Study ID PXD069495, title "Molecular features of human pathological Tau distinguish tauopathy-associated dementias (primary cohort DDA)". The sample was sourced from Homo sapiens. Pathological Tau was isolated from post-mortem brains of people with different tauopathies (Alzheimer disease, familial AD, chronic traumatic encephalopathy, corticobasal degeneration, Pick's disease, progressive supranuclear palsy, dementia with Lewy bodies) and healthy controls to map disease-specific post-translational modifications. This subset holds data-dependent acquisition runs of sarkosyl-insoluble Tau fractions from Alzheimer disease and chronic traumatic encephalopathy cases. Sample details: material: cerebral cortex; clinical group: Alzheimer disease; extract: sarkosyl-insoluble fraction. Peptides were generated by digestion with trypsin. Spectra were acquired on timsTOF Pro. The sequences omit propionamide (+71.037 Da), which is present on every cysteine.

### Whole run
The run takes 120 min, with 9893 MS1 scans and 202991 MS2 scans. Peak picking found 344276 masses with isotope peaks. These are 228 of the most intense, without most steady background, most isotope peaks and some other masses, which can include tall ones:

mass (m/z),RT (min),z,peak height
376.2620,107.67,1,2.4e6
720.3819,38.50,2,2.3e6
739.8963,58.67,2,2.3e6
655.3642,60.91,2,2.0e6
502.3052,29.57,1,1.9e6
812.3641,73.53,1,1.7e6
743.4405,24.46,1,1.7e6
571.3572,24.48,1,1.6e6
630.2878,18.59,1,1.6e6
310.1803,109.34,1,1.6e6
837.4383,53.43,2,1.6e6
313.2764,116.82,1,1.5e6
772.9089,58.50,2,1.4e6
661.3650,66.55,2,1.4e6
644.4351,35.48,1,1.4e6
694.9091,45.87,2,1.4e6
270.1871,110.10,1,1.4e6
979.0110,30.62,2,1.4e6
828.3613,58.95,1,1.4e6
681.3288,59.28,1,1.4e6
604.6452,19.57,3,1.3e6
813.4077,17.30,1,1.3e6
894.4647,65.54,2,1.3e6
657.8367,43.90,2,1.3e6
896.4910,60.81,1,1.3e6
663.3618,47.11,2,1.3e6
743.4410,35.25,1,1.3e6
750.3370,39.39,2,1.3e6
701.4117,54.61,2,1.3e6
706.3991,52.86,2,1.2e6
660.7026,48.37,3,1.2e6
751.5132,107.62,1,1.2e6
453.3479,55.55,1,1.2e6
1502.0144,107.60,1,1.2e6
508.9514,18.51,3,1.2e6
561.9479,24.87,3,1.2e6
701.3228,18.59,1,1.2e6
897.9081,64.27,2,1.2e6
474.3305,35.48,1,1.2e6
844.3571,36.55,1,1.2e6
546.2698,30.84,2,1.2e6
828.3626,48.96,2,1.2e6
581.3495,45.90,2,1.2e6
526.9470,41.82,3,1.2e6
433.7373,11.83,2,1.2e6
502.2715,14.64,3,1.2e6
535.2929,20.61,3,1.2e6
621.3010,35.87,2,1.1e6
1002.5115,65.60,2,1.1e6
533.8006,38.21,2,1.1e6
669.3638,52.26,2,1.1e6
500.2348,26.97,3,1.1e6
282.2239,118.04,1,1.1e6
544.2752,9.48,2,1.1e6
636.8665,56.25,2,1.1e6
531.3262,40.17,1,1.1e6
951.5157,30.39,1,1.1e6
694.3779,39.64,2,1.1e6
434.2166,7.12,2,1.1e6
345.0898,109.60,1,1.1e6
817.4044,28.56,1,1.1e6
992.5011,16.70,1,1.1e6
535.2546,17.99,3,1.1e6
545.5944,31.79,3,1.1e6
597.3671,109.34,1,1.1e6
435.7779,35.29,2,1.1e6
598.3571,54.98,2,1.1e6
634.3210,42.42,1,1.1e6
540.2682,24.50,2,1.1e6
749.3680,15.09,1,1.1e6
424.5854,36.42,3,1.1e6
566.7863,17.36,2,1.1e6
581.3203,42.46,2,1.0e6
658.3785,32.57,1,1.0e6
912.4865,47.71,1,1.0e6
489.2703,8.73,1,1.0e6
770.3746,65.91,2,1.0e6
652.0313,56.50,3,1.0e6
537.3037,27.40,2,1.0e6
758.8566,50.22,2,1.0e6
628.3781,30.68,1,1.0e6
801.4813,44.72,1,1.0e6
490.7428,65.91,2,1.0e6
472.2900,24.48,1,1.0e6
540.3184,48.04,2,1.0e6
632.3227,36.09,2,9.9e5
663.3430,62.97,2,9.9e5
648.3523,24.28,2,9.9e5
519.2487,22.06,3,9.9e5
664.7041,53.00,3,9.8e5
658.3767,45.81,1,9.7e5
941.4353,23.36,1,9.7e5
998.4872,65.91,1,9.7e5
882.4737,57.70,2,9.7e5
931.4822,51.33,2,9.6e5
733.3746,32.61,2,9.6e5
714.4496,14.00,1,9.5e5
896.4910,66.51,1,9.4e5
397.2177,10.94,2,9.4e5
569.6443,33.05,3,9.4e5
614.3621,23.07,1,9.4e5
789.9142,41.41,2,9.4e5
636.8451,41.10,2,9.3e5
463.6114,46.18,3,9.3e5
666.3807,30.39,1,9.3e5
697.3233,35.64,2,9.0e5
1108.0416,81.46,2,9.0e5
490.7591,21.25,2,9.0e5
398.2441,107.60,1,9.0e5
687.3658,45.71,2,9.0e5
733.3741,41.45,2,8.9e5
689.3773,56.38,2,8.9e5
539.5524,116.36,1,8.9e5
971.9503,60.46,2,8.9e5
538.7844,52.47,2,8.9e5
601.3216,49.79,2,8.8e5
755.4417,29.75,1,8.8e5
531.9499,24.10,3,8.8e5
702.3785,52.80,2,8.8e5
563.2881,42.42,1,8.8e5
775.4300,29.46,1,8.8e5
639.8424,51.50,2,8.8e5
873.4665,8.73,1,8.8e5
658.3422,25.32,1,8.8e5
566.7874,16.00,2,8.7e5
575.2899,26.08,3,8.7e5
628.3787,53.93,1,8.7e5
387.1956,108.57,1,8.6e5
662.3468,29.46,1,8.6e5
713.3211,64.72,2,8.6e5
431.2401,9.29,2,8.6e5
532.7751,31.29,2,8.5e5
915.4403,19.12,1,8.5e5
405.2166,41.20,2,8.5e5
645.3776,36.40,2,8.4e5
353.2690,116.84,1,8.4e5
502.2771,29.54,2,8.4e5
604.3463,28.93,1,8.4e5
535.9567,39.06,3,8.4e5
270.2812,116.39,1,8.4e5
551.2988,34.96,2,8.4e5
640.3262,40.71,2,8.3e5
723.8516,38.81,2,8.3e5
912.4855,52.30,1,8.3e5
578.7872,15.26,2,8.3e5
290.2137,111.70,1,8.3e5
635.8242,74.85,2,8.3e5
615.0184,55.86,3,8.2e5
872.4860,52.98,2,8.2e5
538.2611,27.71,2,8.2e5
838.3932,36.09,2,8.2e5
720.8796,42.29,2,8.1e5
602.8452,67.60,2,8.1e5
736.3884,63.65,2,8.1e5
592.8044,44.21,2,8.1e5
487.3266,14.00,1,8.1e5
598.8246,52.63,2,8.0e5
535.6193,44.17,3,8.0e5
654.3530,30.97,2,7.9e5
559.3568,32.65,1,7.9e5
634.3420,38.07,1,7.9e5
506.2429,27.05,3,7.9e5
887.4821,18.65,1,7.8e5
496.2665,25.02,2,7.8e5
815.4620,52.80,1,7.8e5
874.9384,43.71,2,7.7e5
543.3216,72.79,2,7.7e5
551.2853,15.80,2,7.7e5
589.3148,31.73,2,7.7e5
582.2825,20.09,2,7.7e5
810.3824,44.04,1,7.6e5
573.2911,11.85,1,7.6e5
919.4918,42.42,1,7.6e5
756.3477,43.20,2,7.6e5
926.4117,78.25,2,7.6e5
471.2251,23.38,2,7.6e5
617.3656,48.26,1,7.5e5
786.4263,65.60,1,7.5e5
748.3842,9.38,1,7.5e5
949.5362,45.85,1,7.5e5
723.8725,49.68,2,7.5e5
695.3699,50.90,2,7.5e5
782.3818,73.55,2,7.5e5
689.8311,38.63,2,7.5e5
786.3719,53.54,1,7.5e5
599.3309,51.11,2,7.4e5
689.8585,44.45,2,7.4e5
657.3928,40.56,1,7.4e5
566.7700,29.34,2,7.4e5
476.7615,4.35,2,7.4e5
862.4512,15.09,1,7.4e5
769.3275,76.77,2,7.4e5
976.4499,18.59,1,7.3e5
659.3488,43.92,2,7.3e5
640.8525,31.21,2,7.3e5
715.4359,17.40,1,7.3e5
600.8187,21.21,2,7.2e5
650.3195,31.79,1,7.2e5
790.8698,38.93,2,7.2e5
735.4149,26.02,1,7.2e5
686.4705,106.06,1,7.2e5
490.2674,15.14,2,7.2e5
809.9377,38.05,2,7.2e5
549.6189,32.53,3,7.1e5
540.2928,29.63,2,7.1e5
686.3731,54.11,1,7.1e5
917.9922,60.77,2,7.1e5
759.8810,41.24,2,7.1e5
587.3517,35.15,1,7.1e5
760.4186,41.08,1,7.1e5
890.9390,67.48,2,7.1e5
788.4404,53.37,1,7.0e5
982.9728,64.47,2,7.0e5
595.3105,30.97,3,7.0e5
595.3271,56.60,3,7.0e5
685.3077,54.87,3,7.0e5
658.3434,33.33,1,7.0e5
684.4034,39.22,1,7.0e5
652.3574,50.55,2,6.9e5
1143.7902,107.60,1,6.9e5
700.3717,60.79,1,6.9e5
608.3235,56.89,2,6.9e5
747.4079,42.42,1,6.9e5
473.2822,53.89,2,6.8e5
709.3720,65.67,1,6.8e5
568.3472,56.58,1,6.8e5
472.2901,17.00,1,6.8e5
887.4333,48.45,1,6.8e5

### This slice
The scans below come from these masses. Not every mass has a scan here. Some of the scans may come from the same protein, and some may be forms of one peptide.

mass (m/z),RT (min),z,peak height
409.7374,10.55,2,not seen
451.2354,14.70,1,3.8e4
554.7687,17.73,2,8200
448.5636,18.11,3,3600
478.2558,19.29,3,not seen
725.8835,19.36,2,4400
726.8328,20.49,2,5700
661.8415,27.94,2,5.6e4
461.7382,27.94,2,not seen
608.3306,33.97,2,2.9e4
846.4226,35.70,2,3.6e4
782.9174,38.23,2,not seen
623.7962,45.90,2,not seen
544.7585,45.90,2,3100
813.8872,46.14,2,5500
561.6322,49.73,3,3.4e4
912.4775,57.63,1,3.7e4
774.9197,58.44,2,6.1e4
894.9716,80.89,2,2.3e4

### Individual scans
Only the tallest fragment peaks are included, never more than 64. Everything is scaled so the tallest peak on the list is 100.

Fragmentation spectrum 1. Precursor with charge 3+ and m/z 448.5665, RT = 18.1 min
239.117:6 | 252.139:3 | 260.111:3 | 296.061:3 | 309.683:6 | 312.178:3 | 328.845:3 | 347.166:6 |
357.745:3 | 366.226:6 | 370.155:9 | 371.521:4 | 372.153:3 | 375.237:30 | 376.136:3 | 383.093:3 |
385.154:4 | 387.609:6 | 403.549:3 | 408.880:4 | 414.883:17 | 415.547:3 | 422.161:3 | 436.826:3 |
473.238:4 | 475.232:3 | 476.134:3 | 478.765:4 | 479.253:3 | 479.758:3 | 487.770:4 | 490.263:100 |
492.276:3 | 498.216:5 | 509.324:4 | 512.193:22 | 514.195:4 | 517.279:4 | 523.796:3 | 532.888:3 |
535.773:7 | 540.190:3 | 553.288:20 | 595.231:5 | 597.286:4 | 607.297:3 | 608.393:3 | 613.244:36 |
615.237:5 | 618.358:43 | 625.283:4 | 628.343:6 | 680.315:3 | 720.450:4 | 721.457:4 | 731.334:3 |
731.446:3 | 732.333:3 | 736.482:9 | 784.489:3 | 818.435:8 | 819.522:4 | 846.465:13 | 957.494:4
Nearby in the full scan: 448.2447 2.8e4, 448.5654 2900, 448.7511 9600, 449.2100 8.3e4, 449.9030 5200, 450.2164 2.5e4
Shortlist:
* THMQDLKDVTR [99%]
Source protein: Septin-4 (SEPTIN4, O43236)
Assignments:
mz,ion
239.117,b2
309.683,y5^2
366.226,y6^2
370.155,b3
375.237,y3
414.883,y10^3
473.238,y4-NH3
478.765,y8-H2O^2
479.253,y8-NH3^2
479.758,y8-NH3^2 iso1
487.770,y8^2
490.263,y4
498.216,b4
512.193,internal HMQD
553.288,y9^2
595.231,b5-H2O
613.244,b5
618.358,y5
731.446,y6
846.465,y7
957.494,y8-NH3

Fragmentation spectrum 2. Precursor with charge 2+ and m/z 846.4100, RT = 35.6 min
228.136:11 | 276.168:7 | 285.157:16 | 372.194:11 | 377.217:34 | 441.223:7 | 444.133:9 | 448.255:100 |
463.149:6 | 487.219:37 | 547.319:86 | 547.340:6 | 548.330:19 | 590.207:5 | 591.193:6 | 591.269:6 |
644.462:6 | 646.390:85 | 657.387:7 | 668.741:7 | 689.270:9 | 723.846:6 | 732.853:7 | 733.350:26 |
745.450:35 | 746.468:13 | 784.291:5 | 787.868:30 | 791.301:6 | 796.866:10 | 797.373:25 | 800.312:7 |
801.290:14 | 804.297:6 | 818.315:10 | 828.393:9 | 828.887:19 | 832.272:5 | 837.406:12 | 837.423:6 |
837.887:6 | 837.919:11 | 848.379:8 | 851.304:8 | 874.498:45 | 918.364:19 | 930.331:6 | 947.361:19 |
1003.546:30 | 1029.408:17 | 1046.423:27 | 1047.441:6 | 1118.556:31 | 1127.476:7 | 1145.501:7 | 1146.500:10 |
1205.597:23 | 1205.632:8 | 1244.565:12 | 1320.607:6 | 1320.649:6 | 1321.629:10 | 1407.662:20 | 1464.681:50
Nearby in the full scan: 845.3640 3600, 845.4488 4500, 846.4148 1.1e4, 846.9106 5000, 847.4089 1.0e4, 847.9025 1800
Shortlist:
* VQGSDSDEEVVVATTR [99%]
Source protein: Valine--tRNA ligase (VARS1, P26640)
Assignments:
mz,ion
228.136,b2
276.168,y2
285.157,b3
372.194,b4
377.217,y3
448.255,y4
487.219,b5
547.319,y5
646.390,y6
689.270,b7
723.846,y14-H2O^2
732.853,y14^2
745.450,y7
787.868,y15-H2O^2
796.866,y15^2
800.312,b8-H2O
801.290,b8-NH3
818.315,b8
837.406,parent-H2O^2
837.887,parent-NH3^2
874.498,y8
930.331,b9-NH3
947.361,b9
1003.546,y9
1029.408,b10-NH3
1046.423,b10
1118.556,y10
1127.476,b11-H2O
1145.501,b11
1146.500,b11 iso1
1205.597,y11
1244.565,b12
1320.649,y12
1407.662,y13
1464.681,y14

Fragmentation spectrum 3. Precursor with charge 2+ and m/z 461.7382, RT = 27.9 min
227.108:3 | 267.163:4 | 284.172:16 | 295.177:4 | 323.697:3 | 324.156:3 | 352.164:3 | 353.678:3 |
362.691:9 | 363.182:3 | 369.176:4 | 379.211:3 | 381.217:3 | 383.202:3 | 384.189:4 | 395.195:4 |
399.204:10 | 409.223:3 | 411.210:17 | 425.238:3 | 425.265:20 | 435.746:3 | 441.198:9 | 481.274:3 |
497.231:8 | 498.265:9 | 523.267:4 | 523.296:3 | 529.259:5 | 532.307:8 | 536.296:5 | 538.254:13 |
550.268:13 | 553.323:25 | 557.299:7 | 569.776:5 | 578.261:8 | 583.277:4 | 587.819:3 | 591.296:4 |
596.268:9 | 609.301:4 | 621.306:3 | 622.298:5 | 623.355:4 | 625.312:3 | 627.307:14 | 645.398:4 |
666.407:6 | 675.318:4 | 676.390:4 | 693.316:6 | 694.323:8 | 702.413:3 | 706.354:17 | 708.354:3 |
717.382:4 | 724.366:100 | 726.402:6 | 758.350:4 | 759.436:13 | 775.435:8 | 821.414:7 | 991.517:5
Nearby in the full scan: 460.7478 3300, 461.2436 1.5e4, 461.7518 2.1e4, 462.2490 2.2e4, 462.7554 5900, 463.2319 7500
Shortlist:
* TPPEVDHK [99%]
Source protein: Septin-4 (SEPTIN4, O43236)
Assignments:
mz,ion
284.172,y2
324.156,internal PPE
352.164,internal VDH
353.678,y6-H2O^2
362.691,y6^2
399.204,y3
411.210,y7^2
441.198,internal PEVD
498.265,y4
538.254,internal PPEVD
578.261,internal PEVDH
609.301,y5-H2O
627.307,y5
706.354,y6-H2O
724.366,y6
758.350,b7-H2O
821.414,y7

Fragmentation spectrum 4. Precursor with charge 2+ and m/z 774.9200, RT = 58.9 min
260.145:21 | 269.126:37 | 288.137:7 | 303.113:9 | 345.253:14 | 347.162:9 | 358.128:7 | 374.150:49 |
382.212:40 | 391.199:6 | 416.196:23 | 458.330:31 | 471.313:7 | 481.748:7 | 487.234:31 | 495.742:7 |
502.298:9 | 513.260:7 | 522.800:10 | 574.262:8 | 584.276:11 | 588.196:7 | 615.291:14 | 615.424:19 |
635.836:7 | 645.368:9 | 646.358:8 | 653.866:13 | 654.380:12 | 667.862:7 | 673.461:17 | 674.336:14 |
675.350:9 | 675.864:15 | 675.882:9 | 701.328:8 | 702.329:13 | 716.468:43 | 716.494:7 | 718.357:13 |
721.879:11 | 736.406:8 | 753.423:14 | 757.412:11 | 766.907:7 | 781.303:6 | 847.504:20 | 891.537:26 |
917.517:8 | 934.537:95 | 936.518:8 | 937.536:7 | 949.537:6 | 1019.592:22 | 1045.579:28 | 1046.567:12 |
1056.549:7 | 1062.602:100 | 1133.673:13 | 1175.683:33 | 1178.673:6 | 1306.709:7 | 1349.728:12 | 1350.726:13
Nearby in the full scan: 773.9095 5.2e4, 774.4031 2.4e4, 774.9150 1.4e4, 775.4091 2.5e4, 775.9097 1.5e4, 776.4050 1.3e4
Shortlist:
* AQCIQSMTR[Deamidated]LVVK [90%]
Source protein: Septin-4 (SEPTIN4, O43236)
Assignments:
mz,ion
260.145,internal CI-CO
288.137,internal CI
303.113,internal QC
345.253,y3
374.150,b3
416.196,internal QCI
458.330,y4
487.234,b4
522.800,y9-H2O^2
615.291,b5
615.424,y5
702.329,b6
716.468,y6
847.504,y7
917.517,y8-NH3
934.537,y8
1045.579,y9-NH3
1062.602,y9
1175.683,y10
1349.728,y11
1350.726,y11 iso1

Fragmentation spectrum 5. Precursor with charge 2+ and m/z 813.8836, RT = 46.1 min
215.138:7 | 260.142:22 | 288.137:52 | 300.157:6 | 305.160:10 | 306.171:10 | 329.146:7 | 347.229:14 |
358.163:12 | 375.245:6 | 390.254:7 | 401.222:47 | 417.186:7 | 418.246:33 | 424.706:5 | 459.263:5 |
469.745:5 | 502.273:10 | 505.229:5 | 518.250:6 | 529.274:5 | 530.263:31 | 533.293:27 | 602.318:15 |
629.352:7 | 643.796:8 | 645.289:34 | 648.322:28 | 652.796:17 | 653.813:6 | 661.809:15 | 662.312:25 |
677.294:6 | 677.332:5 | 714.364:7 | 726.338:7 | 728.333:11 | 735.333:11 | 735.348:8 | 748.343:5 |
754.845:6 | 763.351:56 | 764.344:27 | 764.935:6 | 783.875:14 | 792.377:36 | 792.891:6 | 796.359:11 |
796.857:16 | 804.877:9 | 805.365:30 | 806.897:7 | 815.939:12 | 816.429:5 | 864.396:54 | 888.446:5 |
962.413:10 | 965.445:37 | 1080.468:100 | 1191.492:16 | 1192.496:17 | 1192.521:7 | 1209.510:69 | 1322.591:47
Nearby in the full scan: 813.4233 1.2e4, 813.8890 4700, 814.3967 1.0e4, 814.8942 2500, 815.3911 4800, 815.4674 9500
Shortlist:
* R[Deamidated]FLEDTTDDGELSK [90%]
Source protein: Septin-4 (SEPTIN4, O43236)
Assignments:
mz,ion
288.137,b2-NH3
300.157,internal GEL
305.160,b2
347.229,y3
358.163,internal LED
390.254,a3
401.222,b3-NH3
418.246,b3
505.229,internal FLED
529.274,b4-H2O
530.263,b4-NH3
533.293,y5
645.289,b5-NH3
648.322,y6
652.796,y12-H2O^2
661.809,y12^2
662.312,b5
726.338,y13-H2O^2
735.333,y13^2
763.351,b6
804.877,parent-H2O^2
805.365,parent-NH3^2
864.396,b7
962.413,b8-NH3
965.445,y9
1080.468,y10
1191.492,y11-H2O
1192.496,y11-NH3
1209.510,y11
1322.591,y12

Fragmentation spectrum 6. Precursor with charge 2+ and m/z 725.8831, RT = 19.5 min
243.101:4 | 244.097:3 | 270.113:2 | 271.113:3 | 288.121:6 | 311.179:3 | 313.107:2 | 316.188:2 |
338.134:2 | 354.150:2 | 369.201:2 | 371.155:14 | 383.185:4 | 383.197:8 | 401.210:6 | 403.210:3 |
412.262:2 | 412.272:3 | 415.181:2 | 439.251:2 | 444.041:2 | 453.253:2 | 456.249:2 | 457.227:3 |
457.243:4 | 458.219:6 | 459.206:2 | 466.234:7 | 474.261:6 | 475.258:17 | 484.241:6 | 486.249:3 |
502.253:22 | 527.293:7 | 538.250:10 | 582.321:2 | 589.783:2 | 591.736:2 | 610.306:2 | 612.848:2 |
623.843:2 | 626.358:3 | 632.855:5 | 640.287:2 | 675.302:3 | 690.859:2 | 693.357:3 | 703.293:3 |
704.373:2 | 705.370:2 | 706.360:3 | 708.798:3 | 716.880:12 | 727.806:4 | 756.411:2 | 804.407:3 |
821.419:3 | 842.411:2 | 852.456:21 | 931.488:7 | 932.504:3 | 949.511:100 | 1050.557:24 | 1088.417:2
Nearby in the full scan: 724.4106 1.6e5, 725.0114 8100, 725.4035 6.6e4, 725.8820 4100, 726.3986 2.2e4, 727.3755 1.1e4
Shortlist:
* ADTLTPPEVDHKK [99%]
Source protein: Septin-4 (SEPTIN4, O43236)
Assignments:
mz,ion
270.113,b3-H2O
288.121,b3
316.188,internal TLT
369.201,y6-H2O^2
383.197,b4-H2O
401.210,b4
412.262,y3
475.258,y8^2
484.241,b5-H2O
502.253,b5
527.293,y4
538.250,internal PPEVD
582.321,y10^2
623.843,y11-H2O^2
626.358,y5
632.855,y11^2
716.880,parent-H2O^2
852.456,y7
931.488,y8-H2O
949.511,y8
1050.557,y9

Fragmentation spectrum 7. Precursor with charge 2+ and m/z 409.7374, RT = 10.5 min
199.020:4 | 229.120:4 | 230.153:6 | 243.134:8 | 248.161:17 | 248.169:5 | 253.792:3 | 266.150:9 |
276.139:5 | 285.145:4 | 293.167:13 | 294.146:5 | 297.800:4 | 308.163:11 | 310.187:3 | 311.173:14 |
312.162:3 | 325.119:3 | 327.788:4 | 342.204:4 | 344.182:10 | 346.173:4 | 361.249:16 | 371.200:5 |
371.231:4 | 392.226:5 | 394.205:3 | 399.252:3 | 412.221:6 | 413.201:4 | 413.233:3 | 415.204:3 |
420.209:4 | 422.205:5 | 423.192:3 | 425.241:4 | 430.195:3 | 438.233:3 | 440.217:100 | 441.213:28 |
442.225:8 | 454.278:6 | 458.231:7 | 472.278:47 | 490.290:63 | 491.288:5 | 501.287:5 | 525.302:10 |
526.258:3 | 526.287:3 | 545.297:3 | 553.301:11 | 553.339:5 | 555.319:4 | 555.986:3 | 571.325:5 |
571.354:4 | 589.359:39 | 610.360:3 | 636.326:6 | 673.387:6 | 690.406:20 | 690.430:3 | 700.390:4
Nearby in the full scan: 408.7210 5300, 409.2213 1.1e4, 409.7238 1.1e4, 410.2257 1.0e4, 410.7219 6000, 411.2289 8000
Shortlist:
* QTVEITK [99%]
Source protein: Septin-4 (SEPTIN4, O43236)
Assignments:
mz,ion
229.120,internal VE
230.153,y2-H2O
243.134,internal EI
248.161,y2
311.173,b3-H2O
312.162,b3-NH3
342.204,internal VEI
344.182,internal EIT
361.249,y3
440.217,b4-H2O
458.231,b4
472.278,y4-H2O
490.290,y4
553.301,b5-H2O
571.354,y5-H2O
589.359,y5
673.387,y6-NH3
690.406,y6

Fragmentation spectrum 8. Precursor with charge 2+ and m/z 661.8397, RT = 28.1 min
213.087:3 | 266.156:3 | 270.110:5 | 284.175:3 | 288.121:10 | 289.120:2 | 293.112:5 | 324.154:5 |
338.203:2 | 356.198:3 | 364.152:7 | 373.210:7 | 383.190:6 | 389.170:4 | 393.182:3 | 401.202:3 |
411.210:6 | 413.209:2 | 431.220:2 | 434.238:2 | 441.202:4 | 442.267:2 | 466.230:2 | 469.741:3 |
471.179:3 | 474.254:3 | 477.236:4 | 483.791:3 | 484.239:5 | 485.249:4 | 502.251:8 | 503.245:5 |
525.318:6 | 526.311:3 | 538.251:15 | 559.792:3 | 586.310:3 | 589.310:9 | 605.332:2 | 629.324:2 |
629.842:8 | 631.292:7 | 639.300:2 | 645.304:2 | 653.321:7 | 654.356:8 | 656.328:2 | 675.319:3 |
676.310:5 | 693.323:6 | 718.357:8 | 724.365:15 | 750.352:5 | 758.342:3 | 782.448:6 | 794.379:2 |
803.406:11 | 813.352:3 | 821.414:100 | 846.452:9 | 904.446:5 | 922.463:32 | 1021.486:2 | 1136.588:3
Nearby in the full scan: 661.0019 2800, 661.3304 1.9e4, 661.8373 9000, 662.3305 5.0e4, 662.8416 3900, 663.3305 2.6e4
Relative to scan 6, this peptide measures about 128.09 Da lighter. Recurring here: that scan's b3, b4 and b5. Shifted by that mass, divided by the ion's charge: scan 6's y3 to 284.175 (y2 here), y7 to 724.365 (y6 here), y8 to 821.414 (y7 here), y8^2 to 411.210 (y7^2 here), y9 to 922.463 (y8 here).
Shortlist:
* ADTLTPPEVDHK [99%]
Source protein: Septin-4 (SEPTIN4, O43236)
Assignments:
mz,ion
270.110,b3-H2O
284.175,y2
288.121,b3
324.154,internal PPE
373.210,a4
383.190,b4-H2O
401.202,b4
411.210,y7^2
441.202,internal PEVD
474.254,a5
484.239,b5-H2O
502.251,b5
538.251,internal PPEVD
559.792,y10-H2O^2
653.321,parent-NH3^2
724.365,y6
803.406,y7-H2O
821.414,y7
904.446,y8-H2O
922.463,y8
1021.486,b10-H2O
1136.588,y10

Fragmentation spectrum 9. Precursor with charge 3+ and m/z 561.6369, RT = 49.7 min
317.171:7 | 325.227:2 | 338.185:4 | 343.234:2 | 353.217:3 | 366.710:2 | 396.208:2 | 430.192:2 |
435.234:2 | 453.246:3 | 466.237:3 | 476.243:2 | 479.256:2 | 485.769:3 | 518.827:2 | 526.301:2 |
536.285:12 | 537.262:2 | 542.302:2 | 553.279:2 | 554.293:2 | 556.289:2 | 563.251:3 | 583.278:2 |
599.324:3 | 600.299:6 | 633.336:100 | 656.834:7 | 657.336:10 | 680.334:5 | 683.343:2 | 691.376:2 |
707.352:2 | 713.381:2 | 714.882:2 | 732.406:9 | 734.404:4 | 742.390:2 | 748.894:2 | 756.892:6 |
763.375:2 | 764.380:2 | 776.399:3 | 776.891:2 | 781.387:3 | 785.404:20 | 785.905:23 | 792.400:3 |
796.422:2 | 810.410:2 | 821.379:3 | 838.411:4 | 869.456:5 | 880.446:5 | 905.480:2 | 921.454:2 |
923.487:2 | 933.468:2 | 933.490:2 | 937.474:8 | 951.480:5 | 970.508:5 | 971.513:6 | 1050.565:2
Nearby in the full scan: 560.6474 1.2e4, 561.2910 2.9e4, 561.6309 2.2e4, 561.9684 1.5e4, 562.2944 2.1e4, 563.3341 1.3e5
Shortlist: unidentified

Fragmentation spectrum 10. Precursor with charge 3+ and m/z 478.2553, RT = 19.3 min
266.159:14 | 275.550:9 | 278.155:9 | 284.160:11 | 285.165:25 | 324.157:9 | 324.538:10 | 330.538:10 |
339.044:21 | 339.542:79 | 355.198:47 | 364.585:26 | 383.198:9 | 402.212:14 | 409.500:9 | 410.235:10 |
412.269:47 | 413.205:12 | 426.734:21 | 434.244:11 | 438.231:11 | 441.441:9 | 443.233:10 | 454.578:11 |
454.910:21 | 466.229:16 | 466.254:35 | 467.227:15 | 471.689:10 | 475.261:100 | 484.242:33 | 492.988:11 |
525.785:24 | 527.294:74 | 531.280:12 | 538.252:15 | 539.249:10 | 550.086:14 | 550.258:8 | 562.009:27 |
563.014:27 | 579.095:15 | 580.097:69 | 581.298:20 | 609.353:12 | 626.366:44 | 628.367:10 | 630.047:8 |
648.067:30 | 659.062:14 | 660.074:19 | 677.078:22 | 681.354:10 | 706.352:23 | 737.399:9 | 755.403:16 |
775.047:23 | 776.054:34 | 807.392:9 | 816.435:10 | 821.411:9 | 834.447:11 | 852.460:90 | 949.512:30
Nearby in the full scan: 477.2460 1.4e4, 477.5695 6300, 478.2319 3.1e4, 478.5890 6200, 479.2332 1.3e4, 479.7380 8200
Against scan 6, the neutral mass is about 18.01 Da lighter. Recurring here: that scan's y3, y4, y5, y7, y8 and y8^2. Shifted by that mass: scan 6's b4 to 383.198, b5 to 484.242.
Shortlist:
* ADT[Dehydrated]LTPPEVDHKK [50%]
* AD[Dehydrated]TLTPPEVDHKK [35%]
Too few site-determining ions to place the modification firmly.
Source protein: Septin-4 (SEPTIN4, O43236)
Assignments (first sequence):
mz,ion
324.157,internal PPE
355.198,a4
383.198,b4
412.269,y3
413.205,internal DT[Dehydrated]LT
426.734,y7^2
454.578,y12^3
466.229,b5-H2O
466.254,y8-H2O^2
475.261,y8^2
484.242,b5
525.785,y9^2
527.294,y4
538.252,internal PPEVD
581.298,b6
626.366,y5
681.354,y12^2
706.352,internal PEVDHK
737.399,y6-H2O
755.403,y6
807.392,b8
834.447,y7-H2O
852.460,y7
949.512,y8

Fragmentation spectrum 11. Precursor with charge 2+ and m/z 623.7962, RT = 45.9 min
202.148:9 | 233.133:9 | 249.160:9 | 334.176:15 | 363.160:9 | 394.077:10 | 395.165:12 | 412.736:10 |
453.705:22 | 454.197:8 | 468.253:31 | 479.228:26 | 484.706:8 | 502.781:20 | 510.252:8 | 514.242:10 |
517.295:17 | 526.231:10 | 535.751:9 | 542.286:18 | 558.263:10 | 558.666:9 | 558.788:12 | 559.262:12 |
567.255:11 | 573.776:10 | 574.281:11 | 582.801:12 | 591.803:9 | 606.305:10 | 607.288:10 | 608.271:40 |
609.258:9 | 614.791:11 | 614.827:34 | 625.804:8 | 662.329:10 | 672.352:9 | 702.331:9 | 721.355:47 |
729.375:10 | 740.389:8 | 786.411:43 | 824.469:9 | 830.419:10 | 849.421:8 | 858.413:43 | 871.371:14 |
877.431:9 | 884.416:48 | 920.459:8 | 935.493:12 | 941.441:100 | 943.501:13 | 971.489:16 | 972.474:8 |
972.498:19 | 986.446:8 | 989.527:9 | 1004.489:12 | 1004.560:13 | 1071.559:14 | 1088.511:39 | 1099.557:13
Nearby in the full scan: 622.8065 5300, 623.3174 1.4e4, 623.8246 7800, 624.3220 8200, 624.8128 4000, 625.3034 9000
Shortlist:
* SAFGYLECSAK [99%]
Source protein: Rho-related GTP-binding protein RhoC (RHOC, P08134)
Assignments:
mz,ion
334.176,internal GYL
479.228,y4
526.231,b5
535.751,y9-H2O^2
608.271,y5
614.791,parent-H2O^2
721.355,y6
884.416,y7
941.441,y8
1088.511,y9

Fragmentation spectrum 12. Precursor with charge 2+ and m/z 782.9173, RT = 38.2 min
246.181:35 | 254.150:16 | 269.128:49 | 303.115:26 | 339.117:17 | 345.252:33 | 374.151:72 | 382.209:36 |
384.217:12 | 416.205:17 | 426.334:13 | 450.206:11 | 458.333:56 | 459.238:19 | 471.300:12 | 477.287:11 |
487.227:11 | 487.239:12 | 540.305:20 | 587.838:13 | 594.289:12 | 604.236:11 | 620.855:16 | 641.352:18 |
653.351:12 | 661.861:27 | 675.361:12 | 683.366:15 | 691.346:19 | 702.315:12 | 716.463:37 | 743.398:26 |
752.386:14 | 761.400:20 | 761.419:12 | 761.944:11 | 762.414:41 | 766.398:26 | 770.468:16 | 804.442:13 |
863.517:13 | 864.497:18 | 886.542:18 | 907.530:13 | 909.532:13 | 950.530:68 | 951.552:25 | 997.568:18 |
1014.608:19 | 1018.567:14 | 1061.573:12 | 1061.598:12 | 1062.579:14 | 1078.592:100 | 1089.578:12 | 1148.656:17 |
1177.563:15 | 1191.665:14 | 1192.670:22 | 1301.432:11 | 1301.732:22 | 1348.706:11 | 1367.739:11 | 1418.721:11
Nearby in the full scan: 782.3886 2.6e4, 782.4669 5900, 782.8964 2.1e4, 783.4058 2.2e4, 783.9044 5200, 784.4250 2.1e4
Against scan 4, this peptide measures about 15.99 Da heavier. Recurring here: that scan's b3, b4, b6, y3, y4 and y6. Shifted by that mass: that scan's y7 to 863.517, y8 to 950.530, y9 to 1078.592, y10 to 1191.665.
Shortlist:
* AQCIQSM[Oxidation]TR[Deamidated]LVVK [90%]
Source protein: Septin-4 (SEPTIN4, O43236)
Assignments:
mz,ion
246.181,y2
345.252,y3
374.151,b3
458.333,y4
459.238,a4
487.239,b4
587.838,y10-NH3^2
683.366,y11^2
702.315,b6
716.463,y6
863.517,y7
950.530,y8
1061.573,y9-NH3
1062.579,y9-NH3 iso1
1078.592,y9
1191.665,y10
1301.732,y11-CH4SO
1348.706,y11-NH3
1418.721,b12

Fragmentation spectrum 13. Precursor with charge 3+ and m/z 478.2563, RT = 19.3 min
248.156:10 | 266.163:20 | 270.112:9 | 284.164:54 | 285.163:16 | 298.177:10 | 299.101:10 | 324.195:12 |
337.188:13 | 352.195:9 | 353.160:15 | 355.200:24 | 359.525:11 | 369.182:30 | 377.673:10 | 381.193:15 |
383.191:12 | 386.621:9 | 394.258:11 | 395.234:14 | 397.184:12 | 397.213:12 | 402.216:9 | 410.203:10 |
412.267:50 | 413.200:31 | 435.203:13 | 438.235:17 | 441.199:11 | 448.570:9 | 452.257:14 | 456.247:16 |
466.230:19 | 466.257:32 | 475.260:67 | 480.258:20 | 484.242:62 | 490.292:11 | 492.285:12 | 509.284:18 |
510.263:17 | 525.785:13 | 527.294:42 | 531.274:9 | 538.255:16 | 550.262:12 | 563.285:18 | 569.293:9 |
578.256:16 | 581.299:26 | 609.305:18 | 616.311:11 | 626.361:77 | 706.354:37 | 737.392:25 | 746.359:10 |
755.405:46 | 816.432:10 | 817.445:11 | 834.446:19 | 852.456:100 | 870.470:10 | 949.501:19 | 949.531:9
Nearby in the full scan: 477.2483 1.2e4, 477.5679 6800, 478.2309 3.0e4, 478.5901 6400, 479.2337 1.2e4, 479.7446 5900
Against scan 6, this peptide measures about 18.00 Da lighter. The peaks in common include that scan's y3, y4, y5, y7, y8 and y8^2. Shifted by that mass: scan 6's b3 to 270.112, b5 to 484.242.
Shortlist:
* ADT[Dehydrated]LTPPEVDHKK [50%]
* AD[Dehydrated]TLTPPEVDHKK [30%]
* ADTLT[Dehydrated]PPEVDHKK [5%]
Too few site-determining ions to place the modification firmly.
Source protein: Septin-4 (SEPTIN4, O43236)
Assignments (first sequence):
mz,ion
266.163,internal HK
270.112,b3
298.177,internal T[Dehydrated]LT
355.200,a4
383.191,b4
394.258,y3-H2O
395.234,y3-NH3
412.267,y3
413.200,internal DT[Dehydrated]LT
441.199,internal PEVD
456.247,a5
466.230,b5-H2O
466.257,y8-H2O^2
475.260,y8^2
480.258,internal VDHK
484.242,b5
509.284,y4-H2O
510.263,y4-NH3
525.785,y9^2
527.294,y4
538.255,internal PPEVD
563.285,b6-H2O
578.256,internal PEVDH
581.299,b6
626.361,y5
706.354,internal PEVDHK
737.392,y6-H2O
755.405,y6
834.446,y7-H2O
852.456,y7
949.501,y8

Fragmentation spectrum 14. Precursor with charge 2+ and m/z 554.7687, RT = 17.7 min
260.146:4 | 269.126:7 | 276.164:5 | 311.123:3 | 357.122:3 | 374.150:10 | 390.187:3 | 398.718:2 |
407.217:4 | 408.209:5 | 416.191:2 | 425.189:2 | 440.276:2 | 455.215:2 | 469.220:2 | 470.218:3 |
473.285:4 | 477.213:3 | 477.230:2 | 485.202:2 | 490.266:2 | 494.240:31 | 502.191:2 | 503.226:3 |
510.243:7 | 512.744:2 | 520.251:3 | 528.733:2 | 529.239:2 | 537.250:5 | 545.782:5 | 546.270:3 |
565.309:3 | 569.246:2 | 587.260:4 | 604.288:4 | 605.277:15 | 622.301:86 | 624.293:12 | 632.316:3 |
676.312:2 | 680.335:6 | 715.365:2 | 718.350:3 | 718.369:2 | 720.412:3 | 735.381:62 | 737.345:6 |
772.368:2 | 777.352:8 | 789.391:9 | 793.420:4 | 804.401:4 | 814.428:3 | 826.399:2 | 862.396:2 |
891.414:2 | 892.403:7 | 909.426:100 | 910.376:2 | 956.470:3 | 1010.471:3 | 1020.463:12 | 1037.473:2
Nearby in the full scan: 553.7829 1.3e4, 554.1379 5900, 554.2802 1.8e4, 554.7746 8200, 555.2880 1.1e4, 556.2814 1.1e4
Relative to scan 4, this peptide measures about 440.30 Da lighter. Recurring here: scan 4's b3. Moved by the same mass: that scan's y6 to 276.164 (y2 here), y8 to 494.240 (y4 here), y9 to 622.301 (y5 here), y10 to 735.381 (y6 here), y11 to 909.426 (y7 here).
Shortlist:
* AQCIQSMTR [99%]
Source protein: Septin-4 (SEPTIN4, O43236)
Assignments:
mz,ion
276.164,y2
357.122,b3-NH3
374.150,b3
390.187,y3-NH3
455.215,y7^2
469.220,b4-H2O
477.213,y4-NH3
494.240,y4
503.226,internal CIQS
510.243,y8-H2O^2
604.288,y5-H2O
605.277,y5-NH3
622.301,y5
718.350,y6-NH3
735.381,y6
891.414,y7-H2O
892.403,y7-NH3
909.426,y7
1020.463,y8-NH3
1037.473,y8

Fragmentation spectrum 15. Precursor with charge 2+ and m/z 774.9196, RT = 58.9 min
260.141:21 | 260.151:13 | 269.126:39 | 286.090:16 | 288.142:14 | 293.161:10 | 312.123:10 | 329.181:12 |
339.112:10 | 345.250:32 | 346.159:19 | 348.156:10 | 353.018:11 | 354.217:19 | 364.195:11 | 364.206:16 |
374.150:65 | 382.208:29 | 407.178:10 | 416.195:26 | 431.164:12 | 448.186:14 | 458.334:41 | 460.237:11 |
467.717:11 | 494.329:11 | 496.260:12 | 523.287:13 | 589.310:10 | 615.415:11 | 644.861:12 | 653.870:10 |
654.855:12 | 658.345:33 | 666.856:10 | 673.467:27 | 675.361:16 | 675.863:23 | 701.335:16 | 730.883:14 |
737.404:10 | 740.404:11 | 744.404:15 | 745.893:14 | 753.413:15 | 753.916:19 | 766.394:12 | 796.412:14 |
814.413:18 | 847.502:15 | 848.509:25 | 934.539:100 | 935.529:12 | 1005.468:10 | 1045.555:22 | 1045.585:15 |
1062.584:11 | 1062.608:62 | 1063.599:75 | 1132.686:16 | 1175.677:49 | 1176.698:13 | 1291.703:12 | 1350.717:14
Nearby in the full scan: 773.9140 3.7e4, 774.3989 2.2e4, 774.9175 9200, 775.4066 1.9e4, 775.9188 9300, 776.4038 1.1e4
The same precursor as scan 4 and at about the same time. Shared peaks include that scan's b3, y3, y4, y5, y7, y8, y9 and y10.
Shortlist:
* AQCIQSMTR[Deamidated]LVVK [90%]
Source protein: Septin-4 (SEPTIN4, O43236)
Assignments:
mz,ion
329.181,internal IQS
345.250,y3
346.159,a3
374.150,b3
416.195,internal QCI
448.186,internal QSMT
458.334,y4
523.287,y9-NH3^2
615.415,y5
666.856,y11-NH3^2
675.361,y11^2
675.863,y11^2 iso1
730.883,y12-NH3^2
766.394,parent-NH3^2
847.502,y7
934.539,y8
1045.585,y9-NH3
1062.608,y9
1175.677,y10

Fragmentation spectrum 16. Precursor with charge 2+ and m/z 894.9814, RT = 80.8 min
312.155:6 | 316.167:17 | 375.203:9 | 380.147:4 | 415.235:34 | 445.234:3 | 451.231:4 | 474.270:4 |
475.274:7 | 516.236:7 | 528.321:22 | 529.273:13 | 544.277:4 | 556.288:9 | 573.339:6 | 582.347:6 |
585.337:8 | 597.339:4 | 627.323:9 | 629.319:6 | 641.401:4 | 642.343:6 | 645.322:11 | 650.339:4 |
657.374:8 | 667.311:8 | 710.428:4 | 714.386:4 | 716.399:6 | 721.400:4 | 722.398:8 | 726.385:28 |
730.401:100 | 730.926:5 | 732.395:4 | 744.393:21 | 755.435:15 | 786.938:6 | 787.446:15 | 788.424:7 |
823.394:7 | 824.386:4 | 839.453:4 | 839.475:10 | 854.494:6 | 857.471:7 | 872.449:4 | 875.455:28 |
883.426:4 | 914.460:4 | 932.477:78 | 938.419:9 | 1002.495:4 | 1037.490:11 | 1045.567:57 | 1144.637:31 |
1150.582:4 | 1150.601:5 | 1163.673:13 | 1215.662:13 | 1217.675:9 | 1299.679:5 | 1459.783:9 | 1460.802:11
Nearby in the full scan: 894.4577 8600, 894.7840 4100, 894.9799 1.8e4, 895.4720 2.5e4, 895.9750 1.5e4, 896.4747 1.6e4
Shortlist:
* ESIPFAVIGSNTVVEAR [99%]
Source protein: Septin-4 (SEPTIN4, O43236)
Assignments:
mz,ion
312.155,b3-H2O
316.167,internal PFA
375.203,y3
415.235,internal PFAV
474.270,y4
528.321,internal PFAVI
556.288,b5-H2O
573.339,y5
585.337,internal PFAVIG
627.323,b6-H2O
645.322,b6
716.399,a7
721.400,y14-H2O^2
726.385,b7-H2O
730.401,y14^2
744.393,b7
786.938,y15^2
788.424,y7
839.475,b8-H2O
857.471,b8
875.455,y8
914.460,y9-H2O
932.477,y9
1045.567,y10
1144.637,y11
1215.662,y12
1459.783,y14

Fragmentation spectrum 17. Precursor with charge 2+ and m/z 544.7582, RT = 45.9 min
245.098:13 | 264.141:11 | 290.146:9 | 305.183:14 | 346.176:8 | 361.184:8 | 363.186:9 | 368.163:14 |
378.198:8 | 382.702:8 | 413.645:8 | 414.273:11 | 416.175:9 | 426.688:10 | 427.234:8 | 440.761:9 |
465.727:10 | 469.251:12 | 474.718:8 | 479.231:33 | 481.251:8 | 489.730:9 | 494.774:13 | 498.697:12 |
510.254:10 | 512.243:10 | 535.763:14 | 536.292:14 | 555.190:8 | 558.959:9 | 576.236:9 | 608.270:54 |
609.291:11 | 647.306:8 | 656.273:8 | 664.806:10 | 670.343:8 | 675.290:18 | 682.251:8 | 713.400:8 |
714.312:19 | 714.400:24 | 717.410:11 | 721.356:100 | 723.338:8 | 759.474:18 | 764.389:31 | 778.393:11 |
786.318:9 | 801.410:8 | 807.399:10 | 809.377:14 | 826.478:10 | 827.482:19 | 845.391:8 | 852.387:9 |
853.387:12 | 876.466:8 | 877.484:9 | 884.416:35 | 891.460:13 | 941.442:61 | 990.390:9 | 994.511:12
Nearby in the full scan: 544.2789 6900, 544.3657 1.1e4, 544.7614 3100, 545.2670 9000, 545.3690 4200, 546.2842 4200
Against scan 11, this peptide measures about 158.08 Da lighter. Recurring here: that scan's y4, y5, y6, y7 and y8. Shifted by that mass: scan 11's b5 to 368.163 (b3 here).
Shortlist:
* FGYLECSAK [99%]
Source protein: Rho-related GTP-binding protein RhoC (RHOC, P08134)
Assignments:
mz,ion
305.183,y3
361.184,y6^2
368.163,b3
479.231,y4
481.251,b4
608.270,y5
721.356,y6
884.416,y7
941.442,y8

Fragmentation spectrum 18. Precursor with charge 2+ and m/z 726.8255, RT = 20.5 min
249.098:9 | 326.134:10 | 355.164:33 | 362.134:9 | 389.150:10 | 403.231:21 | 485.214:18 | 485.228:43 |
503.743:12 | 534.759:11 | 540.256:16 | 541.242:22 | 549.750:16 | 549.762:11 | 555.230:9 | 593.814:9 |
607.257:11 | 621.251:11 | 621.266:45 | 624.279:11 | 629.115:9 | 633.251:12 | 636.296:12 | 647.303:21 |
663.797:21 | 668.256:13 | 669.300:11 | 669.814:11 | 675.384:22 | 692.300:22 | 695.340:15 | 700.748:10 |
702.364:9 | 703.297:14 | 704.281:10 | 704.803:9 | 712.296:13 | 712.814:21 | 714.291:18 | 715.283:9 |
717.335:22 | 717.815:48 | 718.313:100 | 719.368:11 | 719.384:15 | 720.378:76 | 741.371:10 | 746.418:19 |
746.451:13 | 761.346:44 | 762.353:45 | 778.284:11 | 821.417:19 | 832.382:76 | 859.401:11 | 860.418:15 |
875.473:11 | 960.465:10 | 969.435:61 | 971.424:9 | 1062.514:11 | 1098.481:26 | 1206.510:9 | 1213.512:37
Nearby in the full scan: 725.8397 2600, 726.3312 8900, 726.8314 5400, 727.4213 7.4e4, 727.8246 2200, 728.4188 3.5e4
Shortlist:
* CGEM[Oxidation]AQAASAAVTR [60%]
Source protein: Valine--tRNA ligase (VARS1, P26640), if the peptide is right
Assignments:
mz,ion
675.384,y7
714.291,b7-CH4SO
717.815,parent-H2O^2
718.313,parent-NH3^2
746.418,y8
778.284,b7

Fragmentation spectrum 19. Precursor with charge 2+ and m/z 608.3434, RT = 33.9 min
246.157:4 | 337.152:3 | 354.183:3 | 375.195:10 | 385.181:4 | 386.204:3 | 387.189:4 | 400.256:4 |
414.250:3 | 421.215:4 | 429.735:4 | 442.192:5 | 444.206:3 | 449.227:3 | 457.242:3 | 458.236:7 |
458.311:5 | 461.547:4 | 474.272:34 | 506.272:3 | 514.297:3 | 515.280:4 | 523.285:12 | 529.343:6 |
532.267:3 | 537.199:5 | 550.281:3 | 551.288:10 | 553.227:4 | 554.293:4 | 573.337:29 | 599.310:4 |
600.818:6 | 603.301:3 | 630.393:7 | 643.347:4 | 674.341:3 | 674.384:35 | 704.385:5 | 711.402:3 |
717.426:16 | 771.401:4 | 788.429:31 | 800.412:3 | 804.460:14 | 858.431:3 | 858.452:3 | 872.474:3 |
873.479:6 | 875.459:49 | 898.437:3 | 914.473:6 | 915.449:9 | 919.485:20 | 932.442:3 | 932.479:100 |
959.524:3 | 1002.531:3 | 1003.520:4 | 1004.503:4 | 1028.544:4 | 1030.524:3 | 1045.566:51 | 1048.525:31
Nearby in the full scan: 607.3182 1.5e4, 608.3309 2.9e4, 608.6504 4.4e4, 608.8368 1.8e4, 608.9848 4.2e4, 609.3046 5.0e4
Compared with scan 16, the neutral mass is about 573.28 Da lighter. Shared peaks include that scan's y3, y4, y5, y7, y8, y9 and y10.
Shortlist:
* AVIGSNTVVEAR [99%]
Source protein: Septin-4 (SEPTIN4, O43236)
Assignments:
mz,ion
246.157,y2
375.195,y3
386.204,y7-NH3^2
457.242,y4-NH3
458.236,y9-NH3^2
474.272,y4
523.285,y10^2
573.337,y5
643.347,b7
674.384,y6
771.401,y7-NH3
788.429,y7
858.431,y8-NH3
875.459,y8
914.473,y9-H2O
915.449,y9-NH3
932.479,y9
1028.544,y10-NH3
1045.566,y10

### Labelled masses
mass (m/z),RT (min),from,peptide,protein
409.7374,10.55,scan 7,QTVEITK,SEPTIN4
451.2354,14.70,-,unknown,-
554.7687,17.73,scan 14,AQCIQSMTR,SEPTIN4
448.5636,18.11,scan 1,THMQDLKDVTR,SEPTIN4
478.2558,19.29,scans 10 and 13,ADT[Dehydrated]LTPPEVDHKK (site uncertain),SEPTIN4
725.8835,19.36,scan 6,ADTLTPPEVDHKK,SEPTIN4
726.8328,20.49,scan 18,CGEM[Oxidation]AQAASAAVTR (uncertain),"VARS1, if the peptide is right"
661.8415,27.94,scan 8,ADTLTPPEVDHK,SEPTIN4
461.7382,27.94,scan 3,TPPEVDHK,SEPTIN4
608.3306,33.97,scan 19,AVIGSNTVVEAR,SEPTIN4
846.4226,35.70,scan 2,VQGSDSDEEVVVATTR,VARS1
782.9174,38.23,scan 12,AQCIQSM[Oxidation]TR[Deamidated]LVVK,SEPTIN4
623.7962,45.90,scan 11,SAFGYLECSAK,RHOC
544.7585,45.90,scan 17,FGYLECSAK,RHOC
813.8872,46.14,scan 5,R[Deamidated]FLEDTTDDGELSK,SEPTIN4
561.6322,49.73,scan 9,unknown,-
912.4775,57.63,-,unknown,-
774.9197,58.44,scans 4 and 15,AQCIQSMTR[Deamidated]LVVK,SEPTIN4
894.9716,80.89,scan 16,ESIPFAVIGSNTVVEAR,SEPTIN4

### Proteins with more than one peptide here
- Scans 1, 3, 4, 5, 6, 7, 8, 10, 12, 13, 14, 15, 16 and 19: 10 peptides of Septin-4 (SEPTIN4, O43236). These scans cover residues 23-36, 184-190, 291-303, 340-356, 390-400 and 409-421 of its 478 residues.
- Scans 11 and 17: 2 peptides of Rho-related GTP-binding protein RhoC (RHOC, P08134). These scans cover residues 152-162 of its 193 residues.